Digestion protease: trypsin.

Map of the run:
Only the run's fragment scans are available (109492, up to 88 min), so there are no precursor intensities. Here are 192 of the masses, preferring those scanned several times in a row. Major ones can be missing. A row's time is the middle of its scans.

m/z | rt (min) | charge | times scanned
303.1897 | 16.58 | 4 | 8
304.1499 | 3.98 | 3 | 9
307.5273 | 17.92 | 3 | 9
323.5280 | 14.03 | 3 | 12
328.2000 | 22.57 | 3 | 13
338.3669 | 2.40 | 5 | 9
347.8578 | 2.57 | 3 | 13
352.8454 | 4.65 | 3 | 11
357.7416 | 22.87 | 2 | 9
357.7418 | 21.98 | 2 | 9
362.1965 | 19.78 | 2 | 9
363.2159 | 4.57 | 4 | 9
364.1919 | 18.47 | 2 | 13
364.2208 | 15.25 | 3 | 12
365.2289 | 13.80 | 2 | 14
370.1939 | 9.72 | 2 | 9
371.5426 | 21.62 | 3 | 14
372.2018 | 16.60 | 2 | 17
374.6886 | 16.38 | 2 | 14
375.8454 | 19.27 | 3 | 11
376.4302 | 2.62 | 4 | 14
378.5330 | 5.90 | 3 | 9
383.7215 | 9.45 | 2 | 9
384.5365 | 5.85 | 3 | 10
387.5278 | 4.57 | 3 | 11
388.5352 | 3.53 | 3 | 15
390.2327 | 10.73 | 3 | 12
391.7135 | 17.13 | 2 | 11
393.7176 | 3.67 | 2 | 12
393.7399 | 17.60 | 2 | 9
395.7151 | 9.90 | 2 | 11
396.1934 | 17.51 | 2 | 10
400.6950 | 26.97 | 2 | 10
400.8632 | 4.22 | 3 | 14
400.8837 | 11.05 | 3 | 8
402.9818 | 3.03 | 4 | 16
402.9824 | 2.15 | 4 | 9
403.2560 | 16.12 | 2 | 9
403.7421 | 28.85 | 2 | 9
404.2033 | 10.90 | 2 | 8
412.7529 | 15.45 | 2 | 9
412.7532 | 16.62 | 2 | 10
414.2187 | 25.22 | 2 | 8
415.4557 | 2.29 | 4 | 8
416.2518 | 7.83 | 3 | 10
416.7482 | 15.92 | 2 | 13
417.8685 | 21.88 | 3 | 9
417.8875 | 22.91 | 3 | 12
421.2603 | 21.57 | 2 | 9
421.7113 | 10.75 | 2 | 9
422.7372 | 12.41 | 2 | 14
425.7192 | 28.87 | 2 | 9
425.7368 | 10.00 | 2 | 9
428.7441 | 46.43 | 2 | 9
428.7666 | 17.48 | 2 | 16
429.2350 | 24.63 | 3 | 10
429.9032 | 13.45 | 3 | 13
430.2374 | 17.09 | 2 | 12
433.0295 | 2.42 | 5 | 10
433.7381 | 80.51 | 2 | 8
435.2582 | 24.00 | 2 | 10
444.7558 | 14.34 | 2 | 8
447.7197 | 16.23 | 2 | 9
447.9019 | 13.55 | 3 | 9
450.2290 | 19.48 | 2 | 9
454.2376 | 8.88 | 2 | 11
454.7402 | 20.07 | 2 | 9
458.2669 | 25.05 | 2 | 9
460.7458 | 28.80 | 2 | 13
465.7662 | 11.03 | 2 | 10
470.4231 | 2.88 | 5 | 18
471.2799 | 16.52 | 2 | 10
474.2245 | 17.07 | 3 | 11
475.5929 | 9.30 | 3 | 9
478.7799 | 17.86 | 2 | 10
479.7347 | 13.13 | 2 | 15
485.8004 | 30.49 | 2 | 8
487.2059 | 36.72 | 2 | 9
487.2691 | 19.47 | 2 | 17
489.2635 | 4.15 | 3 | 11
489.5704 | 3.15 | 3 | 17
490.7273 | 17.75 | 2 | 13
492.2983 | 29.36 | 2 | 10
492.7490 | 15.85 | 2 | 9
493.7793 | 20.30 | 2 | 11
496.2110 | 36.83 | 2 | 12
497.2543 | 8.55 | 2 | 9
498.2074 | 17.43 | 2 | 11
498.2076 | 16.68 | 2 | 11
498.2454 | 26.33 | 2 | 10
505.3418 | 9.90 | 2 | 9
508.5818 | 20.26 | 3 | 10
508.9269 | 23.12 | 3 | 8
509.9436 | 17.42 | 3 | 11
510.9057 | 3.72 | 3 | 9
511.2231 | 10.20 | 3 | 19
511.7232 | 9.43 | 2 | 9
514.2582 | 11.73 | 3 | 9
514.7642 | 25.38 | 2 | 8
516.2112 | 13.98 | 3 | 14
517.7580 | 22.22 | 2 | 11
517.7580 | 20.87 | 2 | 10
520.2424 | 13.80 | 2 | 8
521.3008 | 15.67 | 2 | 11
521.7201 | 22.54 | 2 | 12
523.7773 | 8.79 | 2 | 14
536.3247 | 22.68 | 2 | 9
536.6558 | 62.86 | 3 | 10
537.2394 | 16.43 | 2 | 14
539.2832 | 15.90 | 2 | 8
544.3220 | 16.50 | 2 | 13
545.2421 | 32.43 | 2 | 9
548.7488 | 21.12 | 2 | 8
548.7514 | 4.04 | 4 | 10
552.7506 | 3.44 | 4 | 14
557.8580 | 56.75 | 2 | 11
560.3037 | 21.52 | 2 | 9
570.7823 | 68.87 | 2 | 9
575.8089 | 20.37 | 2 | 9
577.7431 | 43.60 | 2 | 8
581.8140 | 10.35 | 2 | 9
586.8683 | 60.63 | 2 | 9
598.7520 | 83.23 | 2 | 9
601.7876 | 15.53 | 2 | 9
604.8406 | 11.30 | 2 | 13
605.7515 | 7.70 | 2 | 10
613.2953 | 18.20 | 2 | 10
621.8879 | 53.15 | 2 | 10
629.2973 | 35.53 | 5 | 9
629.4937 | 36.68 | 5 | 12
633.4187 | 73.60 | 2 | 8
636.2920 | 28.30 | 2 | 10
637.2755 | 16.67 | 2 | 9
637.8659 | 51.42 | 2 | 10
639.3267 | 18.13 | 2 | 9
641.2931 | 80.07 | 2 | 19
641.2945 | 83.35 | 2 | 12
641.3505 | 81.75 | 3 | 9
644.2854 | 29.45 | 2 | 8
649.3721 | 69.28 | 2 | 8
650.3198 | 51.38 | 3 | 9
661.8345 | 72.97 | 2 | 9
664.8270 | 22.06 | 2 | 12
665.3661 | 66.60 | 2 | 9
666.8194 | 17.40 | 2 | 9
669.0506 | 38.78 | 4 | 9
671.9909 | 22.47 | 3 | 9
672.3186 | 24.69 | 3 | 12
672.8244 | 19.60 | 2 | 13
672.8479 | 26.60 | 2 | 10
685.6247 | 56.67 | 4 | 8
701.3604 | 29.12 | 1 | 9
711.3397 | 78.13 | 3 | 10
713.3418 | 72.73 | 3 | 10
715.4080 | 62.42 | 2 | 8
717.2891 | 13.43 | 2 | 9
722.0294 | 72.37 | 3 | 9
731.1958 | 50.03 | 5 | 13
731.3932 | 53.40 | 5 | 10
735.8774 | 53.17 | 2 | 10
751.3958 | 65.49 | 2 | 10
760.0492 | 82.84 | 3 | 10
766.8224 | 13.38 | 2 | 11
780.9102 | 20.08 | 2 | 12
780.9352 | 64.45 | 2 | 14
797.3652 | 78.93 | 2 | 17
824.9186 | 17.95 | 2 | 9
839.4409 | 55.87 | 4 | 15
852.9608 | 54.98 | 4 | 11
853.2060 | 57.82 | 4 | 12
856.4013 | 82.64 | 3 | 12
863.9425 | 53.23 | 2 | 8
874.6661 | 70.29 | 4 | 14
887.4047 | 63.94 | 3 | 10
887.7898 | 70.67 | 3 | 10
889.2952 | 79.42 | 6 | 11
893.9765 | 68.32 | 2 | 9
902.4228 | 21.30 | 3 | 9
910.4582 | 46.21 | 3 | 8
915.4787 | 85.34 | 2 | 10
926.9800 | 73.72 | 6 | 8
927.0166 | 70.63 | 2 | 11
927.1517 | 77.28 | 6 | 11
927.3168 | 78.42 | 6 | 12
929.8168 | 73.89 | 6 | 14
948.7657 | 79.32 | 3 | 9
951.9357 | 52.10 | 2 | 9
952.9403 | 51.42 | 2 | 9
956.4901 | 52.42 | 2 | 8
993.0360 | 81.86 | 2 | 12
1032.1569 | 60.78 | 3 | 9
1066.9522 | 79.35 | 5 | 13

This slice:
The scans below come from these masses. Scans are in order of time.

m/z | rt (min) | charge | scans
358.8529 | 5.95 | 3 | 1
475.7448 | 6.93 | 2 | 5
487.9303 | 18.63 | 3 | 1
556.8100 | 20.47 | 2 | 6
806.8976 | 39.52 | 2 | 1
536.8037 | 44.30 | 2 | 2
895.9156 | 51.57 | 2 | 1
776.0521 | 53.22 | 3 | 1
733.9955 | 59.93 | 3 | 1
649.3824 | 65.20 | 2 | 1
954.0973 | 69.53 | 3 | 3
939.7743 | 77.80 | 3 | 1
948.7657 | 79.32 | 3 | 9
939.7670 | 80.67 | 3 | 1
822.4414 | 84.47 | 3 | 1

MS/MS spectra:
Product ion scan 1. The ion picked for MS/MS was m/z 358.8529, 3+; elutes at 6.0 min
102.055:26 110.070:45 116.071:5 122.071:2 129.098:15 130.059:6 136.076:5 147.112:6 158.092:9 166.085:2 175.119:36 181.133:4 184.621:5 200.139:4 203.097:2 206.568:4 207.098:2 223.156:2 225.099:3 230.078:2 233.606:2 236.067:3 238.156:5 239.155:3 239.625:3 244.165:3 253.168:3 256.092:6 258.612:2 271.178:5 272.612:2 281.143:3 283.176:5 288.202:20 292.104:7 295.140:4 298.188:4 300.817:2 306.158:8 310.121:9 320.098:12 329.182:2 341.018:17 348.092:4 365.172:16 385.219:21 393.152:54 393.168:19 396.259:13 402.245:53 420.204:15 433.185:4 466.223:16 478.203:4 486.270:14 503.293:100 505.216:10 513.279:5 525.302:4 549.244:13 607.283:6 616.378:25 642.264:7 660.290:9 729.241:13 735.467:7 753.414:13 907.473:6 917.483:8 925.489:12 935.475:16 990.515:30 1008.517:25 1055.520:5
Leading candidate: KGPLEENMR with an M+1 precursor
Reliability: 0.90
Ions assigned: {"102.055": "immonium E", "158.092": "y1-NH3", "175.119": "y1", "283.176": "b3", "306.158": "y2", "396.259": "b4", "420.204": "y3", "525.302": "b5", "549.244": "y4"}

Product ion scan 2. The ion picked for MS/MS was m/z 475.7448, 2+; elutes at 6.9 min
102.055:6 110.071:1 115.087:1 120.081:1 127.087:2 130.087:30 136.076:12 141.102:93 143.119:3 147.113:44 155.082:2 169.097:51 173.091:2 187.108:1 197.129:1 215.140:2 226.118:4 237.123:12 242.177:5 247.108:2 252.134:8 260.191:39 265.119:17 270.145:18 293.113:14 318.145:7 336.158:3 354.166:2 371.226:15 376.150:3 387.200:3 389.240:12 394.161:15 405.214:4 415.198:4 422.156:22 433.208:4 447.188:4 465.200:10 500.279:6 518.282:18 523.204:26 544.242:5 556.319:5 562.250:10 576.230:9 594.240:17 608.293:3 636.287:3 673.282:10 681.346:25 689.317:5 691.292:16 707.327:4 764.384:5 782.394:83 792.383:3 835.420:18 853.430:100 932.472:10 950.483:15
Leading candidate: PATYEEIK
Reliability: 0.99
Ions assigned: {"102.055": "immonium E", "130.087": "y1-NH3", "136.076": "immonium Y", "141.102": "a2", "147.113": "y1", "155.082": "internal-AT-H2O", "169.097": "b2", "173.091": "internal-AT", "237.123": "internal-TY-CO", "247.108": "internal-TY-H2O", "252.134": "b3-H2O", "265.119": "internal-TY", "270.145": "b3", "293.113": "internal-YE", "318.145": "internal-ATY-H2O", "336.158": "internal-ATY", "371.226": "y3-H2O", "376.150": "internal-TYE-H2O", "389.240": "y3", "394.161": "internal-TYE", "405.214": "a4", "415.198": "b4-H2O", "422.156": "internal-YEE", "433.208": "b4", "465.200": "internal-ATYE", "518.282": "y4", "523.204": "internal-TYEE", "544.242": "b5-H2O", "562.250": "b5", "673.282": "b6-H2O", "681.346": "y5", "691.292": "b6", "764.384": "y6-H2O", "782.394": "y6", "835.420": "y7-H2O", "853.430": "y7", "950.483": "p"}

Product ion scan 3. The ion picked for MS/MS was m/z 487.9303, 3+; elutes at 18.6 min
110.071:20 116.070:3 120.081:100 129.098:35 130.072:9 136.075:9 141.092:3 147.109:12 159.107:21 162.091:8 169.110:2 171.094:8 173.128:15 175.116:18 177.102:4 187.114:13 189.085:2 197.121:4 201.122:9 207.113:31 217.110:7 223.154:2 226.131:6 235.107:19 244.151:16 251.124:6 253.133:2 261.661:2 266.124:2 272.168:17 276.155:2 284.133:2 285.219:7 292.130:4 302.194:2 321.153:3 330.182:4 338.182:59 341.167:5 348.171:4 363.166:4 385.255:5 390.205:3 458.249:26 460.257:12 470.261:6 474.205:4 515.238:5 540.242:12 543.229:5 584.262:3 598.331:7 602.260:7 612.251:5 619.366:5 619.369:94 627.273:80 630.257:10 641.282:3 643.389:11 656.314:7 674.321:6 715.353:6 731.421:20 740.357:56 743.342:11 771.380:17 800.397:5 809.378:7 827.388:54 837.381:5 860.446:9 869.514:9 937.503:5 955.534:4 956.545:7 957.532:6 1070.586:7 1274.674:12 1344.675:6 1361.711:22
Leading candidate: VSGFNSHIPHIPR with an M+1 precursor
Reliability: 0.99
Ions assigned: {"110.071": "immonium H", "120.081": "immonium F", "175.116": "y1", "261.661": "y4++", "272.168": "y2", "292.130": "internal-SGF", "338.182": "internal-SHI", "385.255": "y3", "470.261": "y8-NH3++", "619.369": "y5", "869.514": "y7", "956.545": "y8", "1070.586": "y9", "1274.674": "y11", "1344.675": "y12-NH3", "1361.711": "y12"}

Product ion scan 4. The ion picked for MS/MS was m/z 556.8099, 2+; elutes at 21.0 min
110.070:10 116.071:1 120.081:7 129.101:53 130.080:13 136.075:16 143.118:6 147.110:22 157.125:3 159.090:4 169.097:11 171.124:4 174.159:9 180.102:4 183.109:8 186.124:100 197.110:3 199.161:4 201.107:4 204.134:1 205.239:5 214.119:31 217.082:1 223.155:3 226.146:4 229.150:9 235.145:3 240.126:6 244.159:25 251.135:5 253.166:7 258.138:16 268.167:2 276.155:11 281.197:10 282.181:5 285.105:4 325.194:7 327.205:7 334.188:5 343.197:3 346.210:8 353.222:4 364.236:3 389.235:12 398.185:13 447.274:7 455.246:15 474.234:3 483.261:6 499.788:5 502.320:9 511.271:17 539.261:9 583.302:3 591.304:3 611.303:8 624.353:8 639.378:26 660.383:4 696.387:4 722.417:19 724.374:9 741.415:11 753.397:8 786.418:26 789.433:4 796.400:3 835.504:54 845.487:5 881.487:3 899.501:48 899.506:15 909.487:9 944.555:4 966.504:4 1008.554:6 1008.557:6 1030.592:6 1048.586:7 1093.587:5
Leading candidate: NVLM[+15.9949]HIIEK
Reliability: 0.99
Ions assigned: {"110.070": "immonium H", "129.101": "y1-H2O", "147.110": "y1", "186.124": "a2", "214.119": "b2", "276.155": "y2", "327.205": "b3", "364.236": "internal-HII", "389.235": "y3", "398.185": "internal-LM[+15.9949]H", "474.234": "b4", "499.788": "y8++", "502.320": "y4", "511.271": "internal-LM[+15.9949]HI", "583.302": "a5", "611.303": "b5", "639.378": "y5", "660.383": "b6-CH4SO", "696.387": "a6", "722.417": "y6-CH4SO", "724.374": "b6", "786.418": "y6", "835.504": "y7-CH4SO", "881.487": "y7-H2O", "899.501": "y7", "966.504": "b8"}

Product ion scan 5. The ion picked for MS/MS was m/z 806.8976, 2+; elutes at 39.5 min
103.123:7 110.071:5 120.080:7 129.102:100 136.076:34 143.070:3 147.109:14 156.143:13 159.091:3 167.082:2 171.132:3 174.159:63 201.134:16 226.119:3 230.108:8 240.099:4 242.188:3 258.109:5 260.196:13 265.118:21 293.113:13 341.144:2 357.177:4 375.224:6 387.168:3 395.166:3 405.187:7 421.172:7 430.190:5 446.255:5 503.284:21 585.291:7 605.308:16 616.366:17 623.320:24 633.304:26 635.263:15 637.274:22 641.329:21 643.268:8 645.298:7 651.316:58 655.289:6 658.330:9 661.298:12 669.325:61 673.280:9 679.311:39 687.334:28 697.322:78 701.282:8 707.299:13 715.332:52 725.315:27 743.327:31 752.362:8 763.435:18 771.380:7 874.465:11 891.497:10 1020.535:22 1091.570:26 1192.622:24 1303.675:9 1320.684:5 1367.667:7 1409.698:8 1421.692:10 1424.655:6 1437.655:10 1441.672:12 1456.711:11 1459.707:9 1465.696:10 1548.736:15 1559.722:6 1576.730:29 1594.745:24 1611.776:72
Leading candidate: YEQTAEQFLGADIK
Reliability: 0.99
Ions assigned: {"120.080": "immonium F", "129.102": "y1-H2O", "136.076": "immonium Y", "242.188": "y2-H2O", "260.196": "y2", "265.118": "a2", "293.113": "b2", "375.224": "y3", "421.172": "b3", "446.255": "y4", "503.284": "y5", "616.366": "y6", "763.435": "y7", "874.465": "y8-NH3", "891.497": "y8", "1020.535": "y9", "1091.570": "y10", "1192.622": "y11", "1320.684": "y12"}

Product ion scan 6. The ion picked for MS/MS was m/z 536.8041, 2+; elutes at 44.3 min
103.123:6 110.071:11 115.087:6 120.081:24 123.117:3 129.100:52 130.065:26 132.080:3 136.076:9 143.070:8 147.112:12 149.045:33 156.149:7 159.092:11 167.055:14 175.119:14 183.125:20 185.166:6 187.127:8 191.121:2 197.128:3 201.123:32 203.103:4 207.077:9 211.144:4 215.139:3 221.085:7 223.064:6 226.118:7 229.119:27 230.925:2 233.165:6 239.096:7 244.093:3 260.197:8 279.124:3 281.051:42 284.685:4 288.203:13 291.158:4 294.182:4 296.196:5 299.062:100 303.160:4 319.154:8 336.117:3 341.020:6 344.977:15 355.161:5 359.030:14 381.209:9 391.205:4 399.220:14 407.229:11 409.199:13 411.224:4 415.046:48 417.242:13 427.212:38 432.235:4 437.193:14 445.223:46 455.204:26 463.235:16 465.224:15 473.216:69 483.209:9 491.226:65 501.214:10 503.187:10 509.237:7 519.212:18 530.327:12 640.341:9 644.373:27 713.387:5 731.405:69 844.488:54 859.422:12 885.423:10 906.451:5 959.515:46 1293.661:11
Leading candidate: LDLSNIELR
Reliability: 0.99
Ions assigned: {"175.119": "y1", "201.123": "a2", "229.119": "b2", "288.203": "y2", "411.224": "b4-H2O", "417.242": "y3", "530.327": "y4", "644.373": "y5", "713.387": "y6-H2O", "731.405": "y6", "844.488": "y7", "959.515": "y8"}

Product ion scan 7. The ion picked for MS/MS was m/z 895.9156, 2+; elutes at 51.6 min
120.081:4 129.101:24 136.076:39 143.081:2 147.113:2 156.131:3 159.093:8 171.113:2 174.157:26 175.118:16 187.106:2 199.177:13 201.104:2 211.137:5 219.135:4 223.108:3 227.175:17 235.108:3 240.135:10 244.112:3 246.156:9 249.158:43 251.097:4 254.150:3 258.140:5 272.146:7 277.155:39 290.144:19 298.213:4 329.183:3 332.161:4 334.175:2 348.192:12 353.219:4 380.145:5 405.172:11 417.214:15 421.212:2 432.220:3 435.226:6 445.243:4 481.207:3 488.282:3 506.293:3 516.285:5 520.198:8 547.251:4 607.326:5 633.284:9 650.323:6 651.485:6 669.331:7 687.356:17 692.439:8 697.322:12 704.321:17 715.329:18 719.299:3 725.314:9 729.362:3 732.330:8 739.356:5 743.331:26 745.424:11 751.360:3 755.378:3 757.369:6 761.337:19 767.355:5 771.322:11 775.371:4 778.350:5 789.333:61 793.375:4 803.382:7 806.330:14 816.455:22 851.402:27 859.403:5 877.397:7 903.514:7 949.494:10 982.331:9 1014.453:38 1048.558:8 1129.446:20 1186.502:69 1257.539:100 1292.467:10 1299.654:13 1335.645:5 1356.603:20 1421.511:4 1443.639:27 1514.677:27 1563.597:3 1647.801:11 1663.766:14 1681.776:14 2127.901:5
Leading candidate: YLASVAGDYFALDDDR
Reliability: 0.99
Ions assigned: {"120.081": "immonium F", "136.076": "immonium Y", "171.113": "internal-VA", "175.118": "y1", "187.106": "internal-SV", "249.158": "a2", "277.155": "b2", "290.144": "y2", "329.183": "internal-ASVA", "348.192": "b3", "405.172": "y3", "417.214": "b4-H2O", "435.226": "b4", "516.285": "b5-H2O", "520.198": "y4", "633.284": "y5", "704.321": "y6", "1014.453": "y8", "1186.502": "y10", "1257.539": "y11", "1356.603": "y12", "1443.639": "y13", "1514.677": "y14"}

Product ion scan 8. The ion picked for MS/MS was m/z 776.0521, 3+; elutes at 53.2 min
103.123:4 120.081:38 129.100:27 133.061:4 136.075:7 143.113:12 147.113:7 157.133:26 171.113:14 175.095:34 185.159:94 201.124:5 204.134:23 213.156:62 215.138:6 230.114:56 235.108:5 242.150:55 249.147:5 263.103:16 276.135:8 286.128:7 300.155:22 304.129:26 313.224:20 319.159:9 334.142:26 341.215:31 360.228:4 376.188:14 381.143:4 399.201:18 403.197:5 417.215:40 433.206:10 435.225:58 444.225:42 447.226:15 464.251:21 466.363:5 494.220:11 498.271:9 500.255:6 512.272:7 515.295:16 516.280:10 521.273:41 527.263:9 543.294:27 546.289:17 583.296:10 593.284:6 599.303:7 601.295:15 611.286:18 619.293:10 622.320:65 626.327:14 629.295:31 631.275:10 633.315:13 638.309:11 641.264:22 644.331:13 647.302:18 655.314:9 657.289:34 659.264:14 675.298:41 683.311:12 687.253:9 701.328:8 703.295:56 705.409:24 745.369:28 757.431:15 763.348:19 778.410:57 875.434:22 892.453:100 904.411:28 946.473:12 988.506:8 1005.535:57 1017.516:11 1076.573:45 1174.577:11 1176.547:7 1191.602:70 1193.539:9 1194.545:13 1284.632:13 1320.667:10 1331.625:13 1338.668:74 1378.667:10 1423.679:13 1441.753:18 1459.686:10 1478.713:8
Leading candidate: LADLVDEHAETLAAIESLDNGK with an M+2 precursor
Reliability: 0.75
Alternatives: anything else, probability 0.25
Ions assigned: {"129.100": "y1-H2O", "147.113": "y1", "157.133": "a2", "204.134": "y2", "300.155": "b3", "433.206": "y4", "447.226": "b8++", "500.255": "y10-H2O++", "546.289": "y5", "633.315": "y6", "875.434": "y8", "946.473": "y9", "1017.516": "y10", "1176.547": "b11-H2O", "1194.545": "b11", "1378.667": "b13"}

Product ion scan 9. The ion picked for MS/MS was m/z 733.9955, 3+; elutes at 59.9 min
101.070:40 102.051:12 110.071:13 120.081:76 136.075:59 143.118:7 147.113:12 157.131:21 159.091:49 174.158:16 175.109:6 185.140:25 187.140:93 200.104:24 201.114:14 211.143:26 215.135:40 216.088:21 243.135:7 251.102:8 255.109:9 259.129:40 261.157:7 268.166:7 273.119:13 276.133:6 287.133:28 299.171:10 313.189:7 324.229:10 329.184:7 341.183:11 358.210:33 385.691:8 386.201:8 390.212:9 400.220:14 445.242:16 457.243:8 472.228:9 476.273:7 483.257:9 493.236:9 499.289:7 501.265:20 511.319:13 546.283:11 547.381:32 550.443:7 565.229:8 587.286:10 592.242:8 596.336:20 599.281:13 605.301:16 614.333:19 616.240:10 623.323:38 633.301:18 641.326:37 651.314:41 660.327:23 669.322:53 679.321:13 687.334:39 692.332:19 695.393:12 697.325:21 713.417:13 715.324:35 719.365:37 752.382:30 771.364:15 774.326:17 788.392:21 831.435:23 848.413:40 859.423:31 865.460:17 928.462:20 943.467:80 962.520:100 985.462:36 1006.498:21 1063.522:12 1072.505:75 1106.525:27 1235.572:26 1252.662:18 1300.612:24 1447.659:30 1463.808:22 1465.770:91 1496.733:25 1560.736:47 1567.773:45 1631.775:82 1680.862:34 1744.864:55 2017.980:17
Leading candidate: QFNWDTWTDFAQNTSPNK
Reliability: 0.99
Ions assigned: {"101.070": "a1", "120.081": "immonium F", "147.113": "y1", "159.091": "immonium W", "261.157": "y2", "276.133": "b2", "341.183": "y3-NH3", "358.210": "y3", "385.691": "y7-H2O++", "445.242": "y4", "546.283": "y5", "660.327": "y6", "771.364": "y7-NH3", "774.326": "b6-H2O", "788.392": "y7", "859.423": "y8", "1006.498": "y9"}

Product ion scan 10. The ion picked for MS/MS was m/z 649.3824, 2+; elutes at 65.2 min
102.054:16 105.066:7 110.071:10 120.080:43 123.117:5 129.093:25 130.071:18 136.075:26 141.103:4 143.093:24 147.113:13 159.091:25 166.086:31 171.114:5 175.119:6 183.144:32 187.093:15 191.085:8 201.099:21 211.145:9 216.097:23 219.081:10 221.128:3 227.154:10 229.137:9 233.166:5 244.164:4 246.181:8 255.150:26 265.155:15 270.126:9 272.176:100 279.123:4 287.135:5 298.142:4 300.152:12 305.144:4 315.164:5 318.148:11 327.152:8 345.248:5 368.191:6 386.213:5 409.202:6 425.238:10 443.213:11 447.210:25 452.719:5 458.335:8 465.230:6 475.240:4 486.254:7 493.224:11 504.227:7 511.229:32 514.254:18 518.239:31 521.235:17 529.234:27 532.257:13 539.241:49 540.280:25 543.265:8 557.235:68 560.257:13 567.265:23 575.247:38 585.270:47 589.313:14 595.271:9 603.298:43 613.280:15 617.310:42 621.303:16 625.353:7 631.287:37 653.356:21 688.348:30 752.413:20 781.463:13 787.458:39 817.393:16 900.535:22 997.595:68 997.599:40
Leading candidate: WIPLDVDIVVK with an M+1 precursor
Reliability: 0.90
Ions assigned: {"147.113": "y1", "159.091": "immonium W", "246.181": "y2", "272.176": "a2", "345.248": "y3", "458.335": "y4", "787.458": "y7", "900.535": "y8", "997.595": "y9"}

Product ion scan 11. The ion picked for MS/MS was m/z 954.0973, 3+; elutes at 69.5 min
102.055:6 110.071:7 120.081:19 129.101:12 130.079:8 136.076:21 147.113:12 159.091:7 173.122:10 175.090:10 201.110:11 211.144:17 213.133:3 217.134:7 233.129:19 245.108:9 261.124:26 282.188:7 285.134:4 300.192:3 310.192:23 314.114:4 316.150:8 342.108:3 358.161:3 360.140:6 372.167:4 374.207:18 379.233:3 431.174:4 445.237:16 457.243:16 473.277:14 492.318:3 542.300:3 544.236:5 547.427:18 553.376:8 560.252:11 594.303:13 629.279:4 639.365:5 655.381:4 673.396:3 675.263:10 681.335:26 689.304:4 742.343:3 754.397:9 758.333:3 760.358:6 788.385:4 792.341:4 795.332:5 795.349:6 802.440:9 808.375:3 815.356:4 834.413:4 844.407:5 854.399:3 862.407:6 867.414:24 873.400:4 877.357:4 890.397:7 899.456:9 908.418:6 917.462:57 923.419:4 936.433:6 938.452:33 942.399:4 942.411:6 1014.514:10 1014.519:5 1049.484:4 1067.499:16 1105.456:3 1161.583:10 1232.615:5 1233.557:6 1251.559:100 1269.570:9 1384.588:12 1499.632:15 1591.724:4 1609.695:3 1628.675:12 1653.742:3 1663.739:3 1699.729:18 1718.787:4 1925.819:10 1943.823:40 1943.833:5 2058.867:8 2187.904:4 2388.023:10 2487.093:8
Leading candidate: YPIVSIEDPFAEDDW[+15.9949]EAWSHFYK
Reliability: 0.85
Alternatives: PYIVSIEDPFAEDDW[+15.9949]EAWSHFYK, probability 0.05
Two adjacent residues could be the other way round.
Ions assigned (top candidate): {"102.055": "immonium E", "110.071": "immonium H", "120.081": "immonium F", "129.101": "y1-H2O", "136.076": "immonium Y", "147.113": "y1", "159.091": "immonium W", "211.144": "internal-PI", "233.129": "a2", "261.124": "b2", "285.134": "internal-HF", "300.192": "internal-IVS", "358.161": "internal-IED", "372.167": "internal-SHF", "374.207": "b3", "457.243": "y3", "473.277": "b4", "542.300": "b5-H2O", "594.303": "y4", "655.381": "b6-H2O", "673.396": "b6", "675.263": "internal-PFAEDD", "681.335": "y5", "802.440": "b7", "867.414": "y6", "899.456": "b8-H2O", "917.462": "b8", "938.452": "y7", "1014.514": "b9", "1049.484": "y8-H2O", "1067.499": "y8", "1161.583": "b10", "1232.615": "b11", "1251.559": "y9-H2O", "1269.570": "y9", "1384.588": "y10", "1499.632": "y11", "1591.724": "b14", "1628.675": "y12", "1699.729": "y13", "1925.819": "y15-H2O", "1943.823": "y15", "2058.867": "y16", "2187.904": "y17", "2388.023": "y19", "2487.093": "y20"}

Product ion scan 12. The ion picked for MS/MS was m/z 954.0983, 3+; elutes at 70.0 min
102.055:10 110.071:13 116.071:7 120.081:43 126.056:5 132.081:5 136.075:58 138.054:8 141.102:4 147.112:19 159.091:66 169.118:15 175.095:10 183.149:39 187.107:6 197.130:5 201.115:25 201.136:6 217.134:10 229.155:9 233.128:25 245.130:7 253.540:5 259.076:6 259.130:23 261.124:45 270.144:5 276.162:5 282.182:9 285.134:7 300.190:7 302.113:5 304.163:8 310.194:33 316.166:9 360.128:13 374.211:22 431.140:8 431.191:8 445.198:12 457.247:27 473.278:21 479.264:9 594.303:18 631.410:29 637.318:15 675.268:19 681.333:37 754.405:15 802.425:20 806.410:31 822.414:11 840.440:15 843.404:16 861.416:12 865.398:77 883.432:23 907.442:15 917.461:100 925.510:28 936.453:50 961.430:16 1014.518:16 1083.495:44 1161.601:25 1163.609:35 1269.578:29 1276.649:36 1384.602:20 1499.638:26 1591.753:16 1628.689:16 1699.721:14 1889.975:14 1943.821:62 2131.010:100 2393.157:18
Same precursor as scan 11. A modification may sit on another residue here, which would move the fragments between the two sites. Shared peaks include that scan's y4, y5, y9, y10, y11, y12, y13 and y15.
Leading candidate: YPIVSIEDPFAEDDWEAW[+15.9949]SHFYK
Reliability: 0.70
Alternatives: anything else, probability 0.30
Ions assigned: {"102.055": "immonium E", "110.071": "immonium H", "120.081": "immonium F", "136.075": "immonium Y", "147.112": "y1", "159.091": "immonium W", "187.107": "internal-VS", "217.134": "internal-PF-CO", "233.128": "a2", "245.130": "internal-PF", "261.124": "b2", "285.134": "internal-HF", "302.113": "internal-DW", "316.166": "internal-PFA", "374.211": "b3", "431.140": "internal-AEDD", "431.191": "internal-DPFA", "445.198": "internal-SIED", "457.247": "y3", "473.278": "b4", "594.303": "y4", "675.268": "internal-PFAEDD", "681.333": "y5", "802.425": "b7", "865.398": "y6-H2O", "917.461": "b8", "936.453": "y7-H2O", "1014.518": "b9", "1083.495": "y8", "1161.601": "b10", "1269.578": "y9", "1384.602": "y10", "1499.638": "y11", "1628.689": "y12", "1699.721": "y13", "1943.821": "y15"}

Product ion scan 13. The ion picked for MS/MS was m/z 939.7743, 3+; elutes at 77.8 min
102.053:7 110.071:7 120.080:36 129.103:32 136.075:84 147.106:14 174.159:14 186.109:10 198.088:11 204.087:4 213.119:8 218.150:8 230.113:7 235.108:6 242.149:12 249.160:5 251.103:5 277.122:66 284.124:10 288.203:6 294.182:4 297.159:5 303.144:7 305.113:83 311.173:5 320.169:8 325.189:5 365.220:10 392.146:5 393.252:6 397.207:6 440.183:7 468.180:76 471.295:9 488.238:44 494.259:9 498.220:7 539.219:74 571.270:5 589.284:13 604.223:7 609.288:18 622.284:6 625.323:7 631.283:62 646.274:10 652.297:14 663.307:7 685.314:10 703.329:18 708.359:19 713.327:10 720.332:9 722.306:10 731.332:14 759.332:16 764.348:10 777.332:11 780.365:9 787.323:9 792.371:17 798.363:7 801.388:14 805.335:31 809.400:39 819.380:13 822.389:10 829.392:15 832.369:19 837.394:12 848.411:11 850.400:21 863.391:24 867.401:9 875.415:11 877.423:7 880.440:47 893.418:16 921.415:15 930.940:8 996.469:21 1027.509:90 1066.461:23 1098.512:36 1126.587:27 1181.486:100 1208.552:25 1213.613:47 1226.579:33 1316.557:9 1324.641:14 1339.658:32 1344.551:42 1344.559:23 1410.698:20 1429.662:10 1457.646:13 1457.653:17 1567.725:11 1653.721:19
Leading candidate: YRPECSYNADYLQSVFATVDEFAK with an M+1 precursor
Reliability: 0.85
Alternatives: anything else, probability 0.15
Ions assigned: {"120.080": "immonium F", "129.103": "y1-H2O", "136.075": "immonium Y", "218.150": "y2", "303.144": "b2-NH3", "320.169": "b2", "365.220": "y3", "392.146": "internal-DEF", "494.259": "y4", "609.288": "y5", "708.359": "y6", "792.371": "y7-NH3", "809.400": "y7", "880.440": "y8", "1027.509": "y9", "1066.461": "b9-H2O", "1126.587": "y10", "1181.486": "b10-H2O", "1213.613": "y11", "1324.641": "y12-NH3", "1344.551": "b11-H2O"}

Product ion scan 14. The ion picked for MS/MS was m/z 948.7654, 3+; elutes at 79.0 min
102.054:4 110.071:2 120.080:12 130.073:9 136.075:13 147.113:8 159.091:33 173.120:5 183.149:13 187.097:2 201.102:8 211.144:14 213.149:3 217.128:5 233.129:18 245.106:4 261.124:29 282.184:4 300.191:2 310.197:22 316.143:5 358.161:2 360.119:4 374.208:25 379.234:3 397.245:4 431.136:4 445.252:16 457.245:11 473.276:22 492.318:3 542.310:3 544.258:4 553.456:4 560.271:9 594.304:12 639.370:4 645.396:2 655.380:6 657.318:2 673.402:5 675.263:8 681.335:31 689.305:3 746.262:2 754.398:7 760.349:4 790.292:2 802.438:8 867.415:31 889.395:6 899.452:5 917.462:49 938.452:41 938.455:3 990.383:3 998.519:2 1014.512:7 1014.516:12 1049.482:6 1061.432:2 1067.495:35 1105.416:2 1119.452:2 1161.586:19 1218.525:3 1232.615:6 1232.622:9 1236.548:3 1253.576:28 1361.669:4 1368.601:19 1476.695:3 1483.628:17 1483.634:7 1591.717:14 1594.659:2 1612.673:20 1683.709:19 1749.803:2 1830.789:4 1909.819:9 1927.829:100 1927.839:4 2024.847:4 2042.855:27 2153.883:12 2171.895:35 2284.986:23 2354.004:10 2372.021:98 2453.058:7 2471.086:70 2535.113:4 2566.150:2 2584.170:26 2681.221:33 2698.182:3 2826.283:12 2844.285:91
Against scan 11, this peptide measures about 16.00 Da lighter. Shared peaks include that scan's b14, y1, y3, y4, y5, y6, y7 and y8. Shifted by that mass: scan 11's y9 to 1253.576, y10 to 1368.601, y11 to 1483.628, y12 to 1612.673, y13 to 1683.709.
Leading candidate: YPIVSIEDPFAEDDWEAWSHFYK
Reliability: 0.99
Ions assigned: {"102.054": "immonium E", "110.071": "immonium H", "120.080": "immonium F", "136.075": "immonium Y", "147.113": "y1", "159.091": "immonium W", "183.149": "internal-PI-CO", "211.144": "internal-PI", "233.129": "a2", "261.124": "b2", "300.191": "internal-IVS", "358.161": "internal-IED", "374.208": "b3", "397.245": "internal-PIVS", "457.245": "y3", "473.276": "b4", "594.304": "y4", "639.370": "internal-PIVSIE", "655.380": "b6-H2O", "675.263": "internal-PFAEDD", "681.335": "y5", "802.438": "b7", "867.415": "y6", "899.452": "b8-H2O", "917.462": "b8", "938.452": "y7", "1014.516": "b9", "1049.482": "y8-H2O", "1067.495": "y8", "1161.586": "b10", "1232.622": "b11", "1236.548": "y9-NH3", "1253.576": "y9", "1361.669": "b12", "1368.601": "y10", "1476.695": "b13", "1483.628": "y11", "1591.717": "b14", "1594.659": "y12-H2O", "1612.673": "y12", "1683.709": "y13", "1830.789": "y14", "1909.819": "y15-H2O", "1927.829": "y15", "2024.847": "y16-H2O", "2042.855": "y16", "2153.883": "y17-H2O", "2171.895": "y17", "2284.986": "y18", "2354.004": "y19-H2O", "2372.021": "y19", "2453.058": "y20-H2O", "2471.086": "y20", "2535.113": "b21", "2566.150": "y21-H2O", "2584.170": "y21", "2681.221": "y22", "2698.182": "b22", "2844.285": "p"}

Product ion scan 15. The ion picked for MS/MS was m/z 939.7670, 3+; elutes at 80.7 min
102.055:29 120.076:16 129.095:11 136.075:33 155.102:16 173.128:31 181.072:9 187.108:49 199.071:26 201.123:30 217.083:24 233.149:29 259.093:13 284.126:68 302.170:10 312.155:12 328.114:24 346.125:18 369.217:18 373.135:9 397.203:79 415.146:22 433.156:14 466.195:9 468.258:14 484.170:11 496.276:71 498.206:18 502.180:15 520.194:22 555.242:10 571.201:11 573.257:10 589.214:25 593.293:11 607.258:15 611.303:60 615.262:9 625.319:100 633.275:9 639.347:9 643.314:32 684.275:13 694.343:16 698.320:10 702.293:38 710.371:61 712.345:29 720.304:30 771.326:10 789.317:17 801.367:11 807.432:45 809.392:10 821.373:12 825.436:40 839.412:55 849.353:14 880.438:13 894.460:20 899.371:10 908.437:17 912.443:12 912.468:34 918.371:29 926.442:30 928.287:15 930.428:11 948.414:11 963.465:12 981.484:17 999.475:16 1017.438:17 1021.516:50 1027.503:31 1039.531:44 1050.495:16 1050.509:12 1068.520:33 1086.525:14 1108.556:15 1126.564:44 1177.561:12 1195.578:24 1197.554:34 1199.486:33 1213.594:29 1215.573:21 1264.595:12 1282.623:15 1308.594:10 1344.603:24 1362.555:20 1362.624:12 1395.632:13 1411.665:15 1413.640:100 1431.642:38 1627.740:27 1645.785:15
Leading candidate: YRPECSYNADYLQSVFATVDEFAK with an M+1 precursor
Reliability: 0.75
Alternatives: anything else, probability 0.25
Ions assigned: {"102.055": "immonium E", "136.075": "immonium Y", "201.123": "y2-NH3", "498.206": "b8-H2O++", "809.392": "y7", "880.438": "y8", "899.371": "b7", "1027.503": "y9", "1108.556": "y10-H2O", "1126.564": "y10", "1195.578": "y11-H2O", "1199.486": "b10", "1213.594": "y11", "1362.555": "b11"}

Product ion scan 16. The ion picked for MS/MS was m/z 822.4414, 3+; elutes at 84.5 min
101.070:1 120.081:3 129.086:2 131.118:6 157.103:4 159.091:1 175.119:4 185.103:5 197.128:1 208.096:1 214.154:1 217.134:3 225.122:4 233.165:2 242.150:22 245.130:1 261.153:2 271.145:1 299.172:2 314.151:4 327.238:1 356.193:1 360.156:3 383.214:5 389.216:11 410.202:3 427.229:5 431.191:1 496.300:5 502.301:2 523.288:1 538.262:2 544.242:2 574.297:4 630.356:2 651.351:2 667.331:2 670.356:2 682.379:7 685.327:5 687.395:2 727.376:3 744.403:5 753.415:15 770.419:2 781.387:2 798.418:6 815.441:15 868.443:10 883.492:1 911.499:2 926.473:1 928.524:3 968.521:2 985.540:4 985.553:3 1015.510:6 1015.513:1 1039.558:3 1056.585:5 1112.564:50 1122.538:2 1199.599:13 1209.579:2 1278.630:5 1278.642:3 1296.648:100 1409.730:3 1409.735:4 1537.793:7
Leading candidate: LQFLQNAIGAIPSPFDAWLAHR
Reliability: 0.99
Ions assigned: {"101.070": "immonium Q", "120.081": "immonium F", "159.091": "immonium W", "175.119": "y1", "214.154": "a2", "217.134": "internal-PF-CO", "225.122": "b2-NH3", "242.150": "b2", "245.130": "internal-PF", "299.172": "internal-NAI", "356.193": "internal-LQN", "360.156": "internal-PFD", "383.214": "y3", "389.216": "b3", "427.229": "internal-LQNA", "431.191": "internal-PFDA", "496.300": "y4", "502.301": "b4", "544.242": "internal-PSPFD", "630.356": "b5", "682.379": "y5", "727.376": "b6-NH3", "744.403": "b6", "753.415": "y6", "798.418": "b7-NH3", "815.441": "b7", "868.443": "y7", "911.499": "b8-NH3", "928.524": "b8", "968.521": "b9-NH3", "985.553": "b9", "1015.510": "y8", "1039.558": "b10-NH3", "1056.585": "b10", "1112.564": "y9", "1199.599": "y10", "1278.642": "y11-H2O", "1296.648": "y11", "1409.730": "y12", "1537.793": "y14"}

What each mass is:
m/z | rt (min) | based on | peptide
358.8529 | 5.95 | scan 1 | KGPLEENMR with an M+1 precursor
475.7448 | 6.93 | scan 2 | PATYEEIK
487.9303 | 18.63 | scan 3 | VSGFNSHIPHIPR with an M+1 precursor
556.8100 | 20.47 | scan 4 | NVLM[+15.9949]HIIEK
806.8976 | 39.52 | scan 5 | YEQTAEQFLGADIK
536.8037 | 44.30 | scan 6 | LDLSNIELR
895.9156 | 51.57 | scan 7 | YLASVAGDYFALDDDR
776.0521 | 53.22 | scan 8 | LADLVDEHAETLAAIESLDNGK with an M+2 precursor (uncertain)
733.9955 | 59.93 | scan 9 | QFNWDTWTDFAQNTSPNK
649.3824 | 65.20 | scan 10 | WIPLDVDIVVK with an M+1 precursor
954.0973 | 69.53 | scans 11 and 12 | YPIVSIEDPFAEDDW[+15.9949]EAWSHFYK
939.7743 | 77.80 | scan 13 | YRPECSYNADYLQSVFATVDEFAK with an M+1 precursor
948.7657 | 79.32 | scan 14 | YPIVSIEDPFAEDDWEAWSHFYK
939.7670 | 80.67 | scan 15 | YRPECSYNADYLQSVFATVDEFAK with an M+1 precursor (uncertain)
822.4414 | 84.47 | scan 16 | LQFLQNAIGAIPSPFDAWLAHR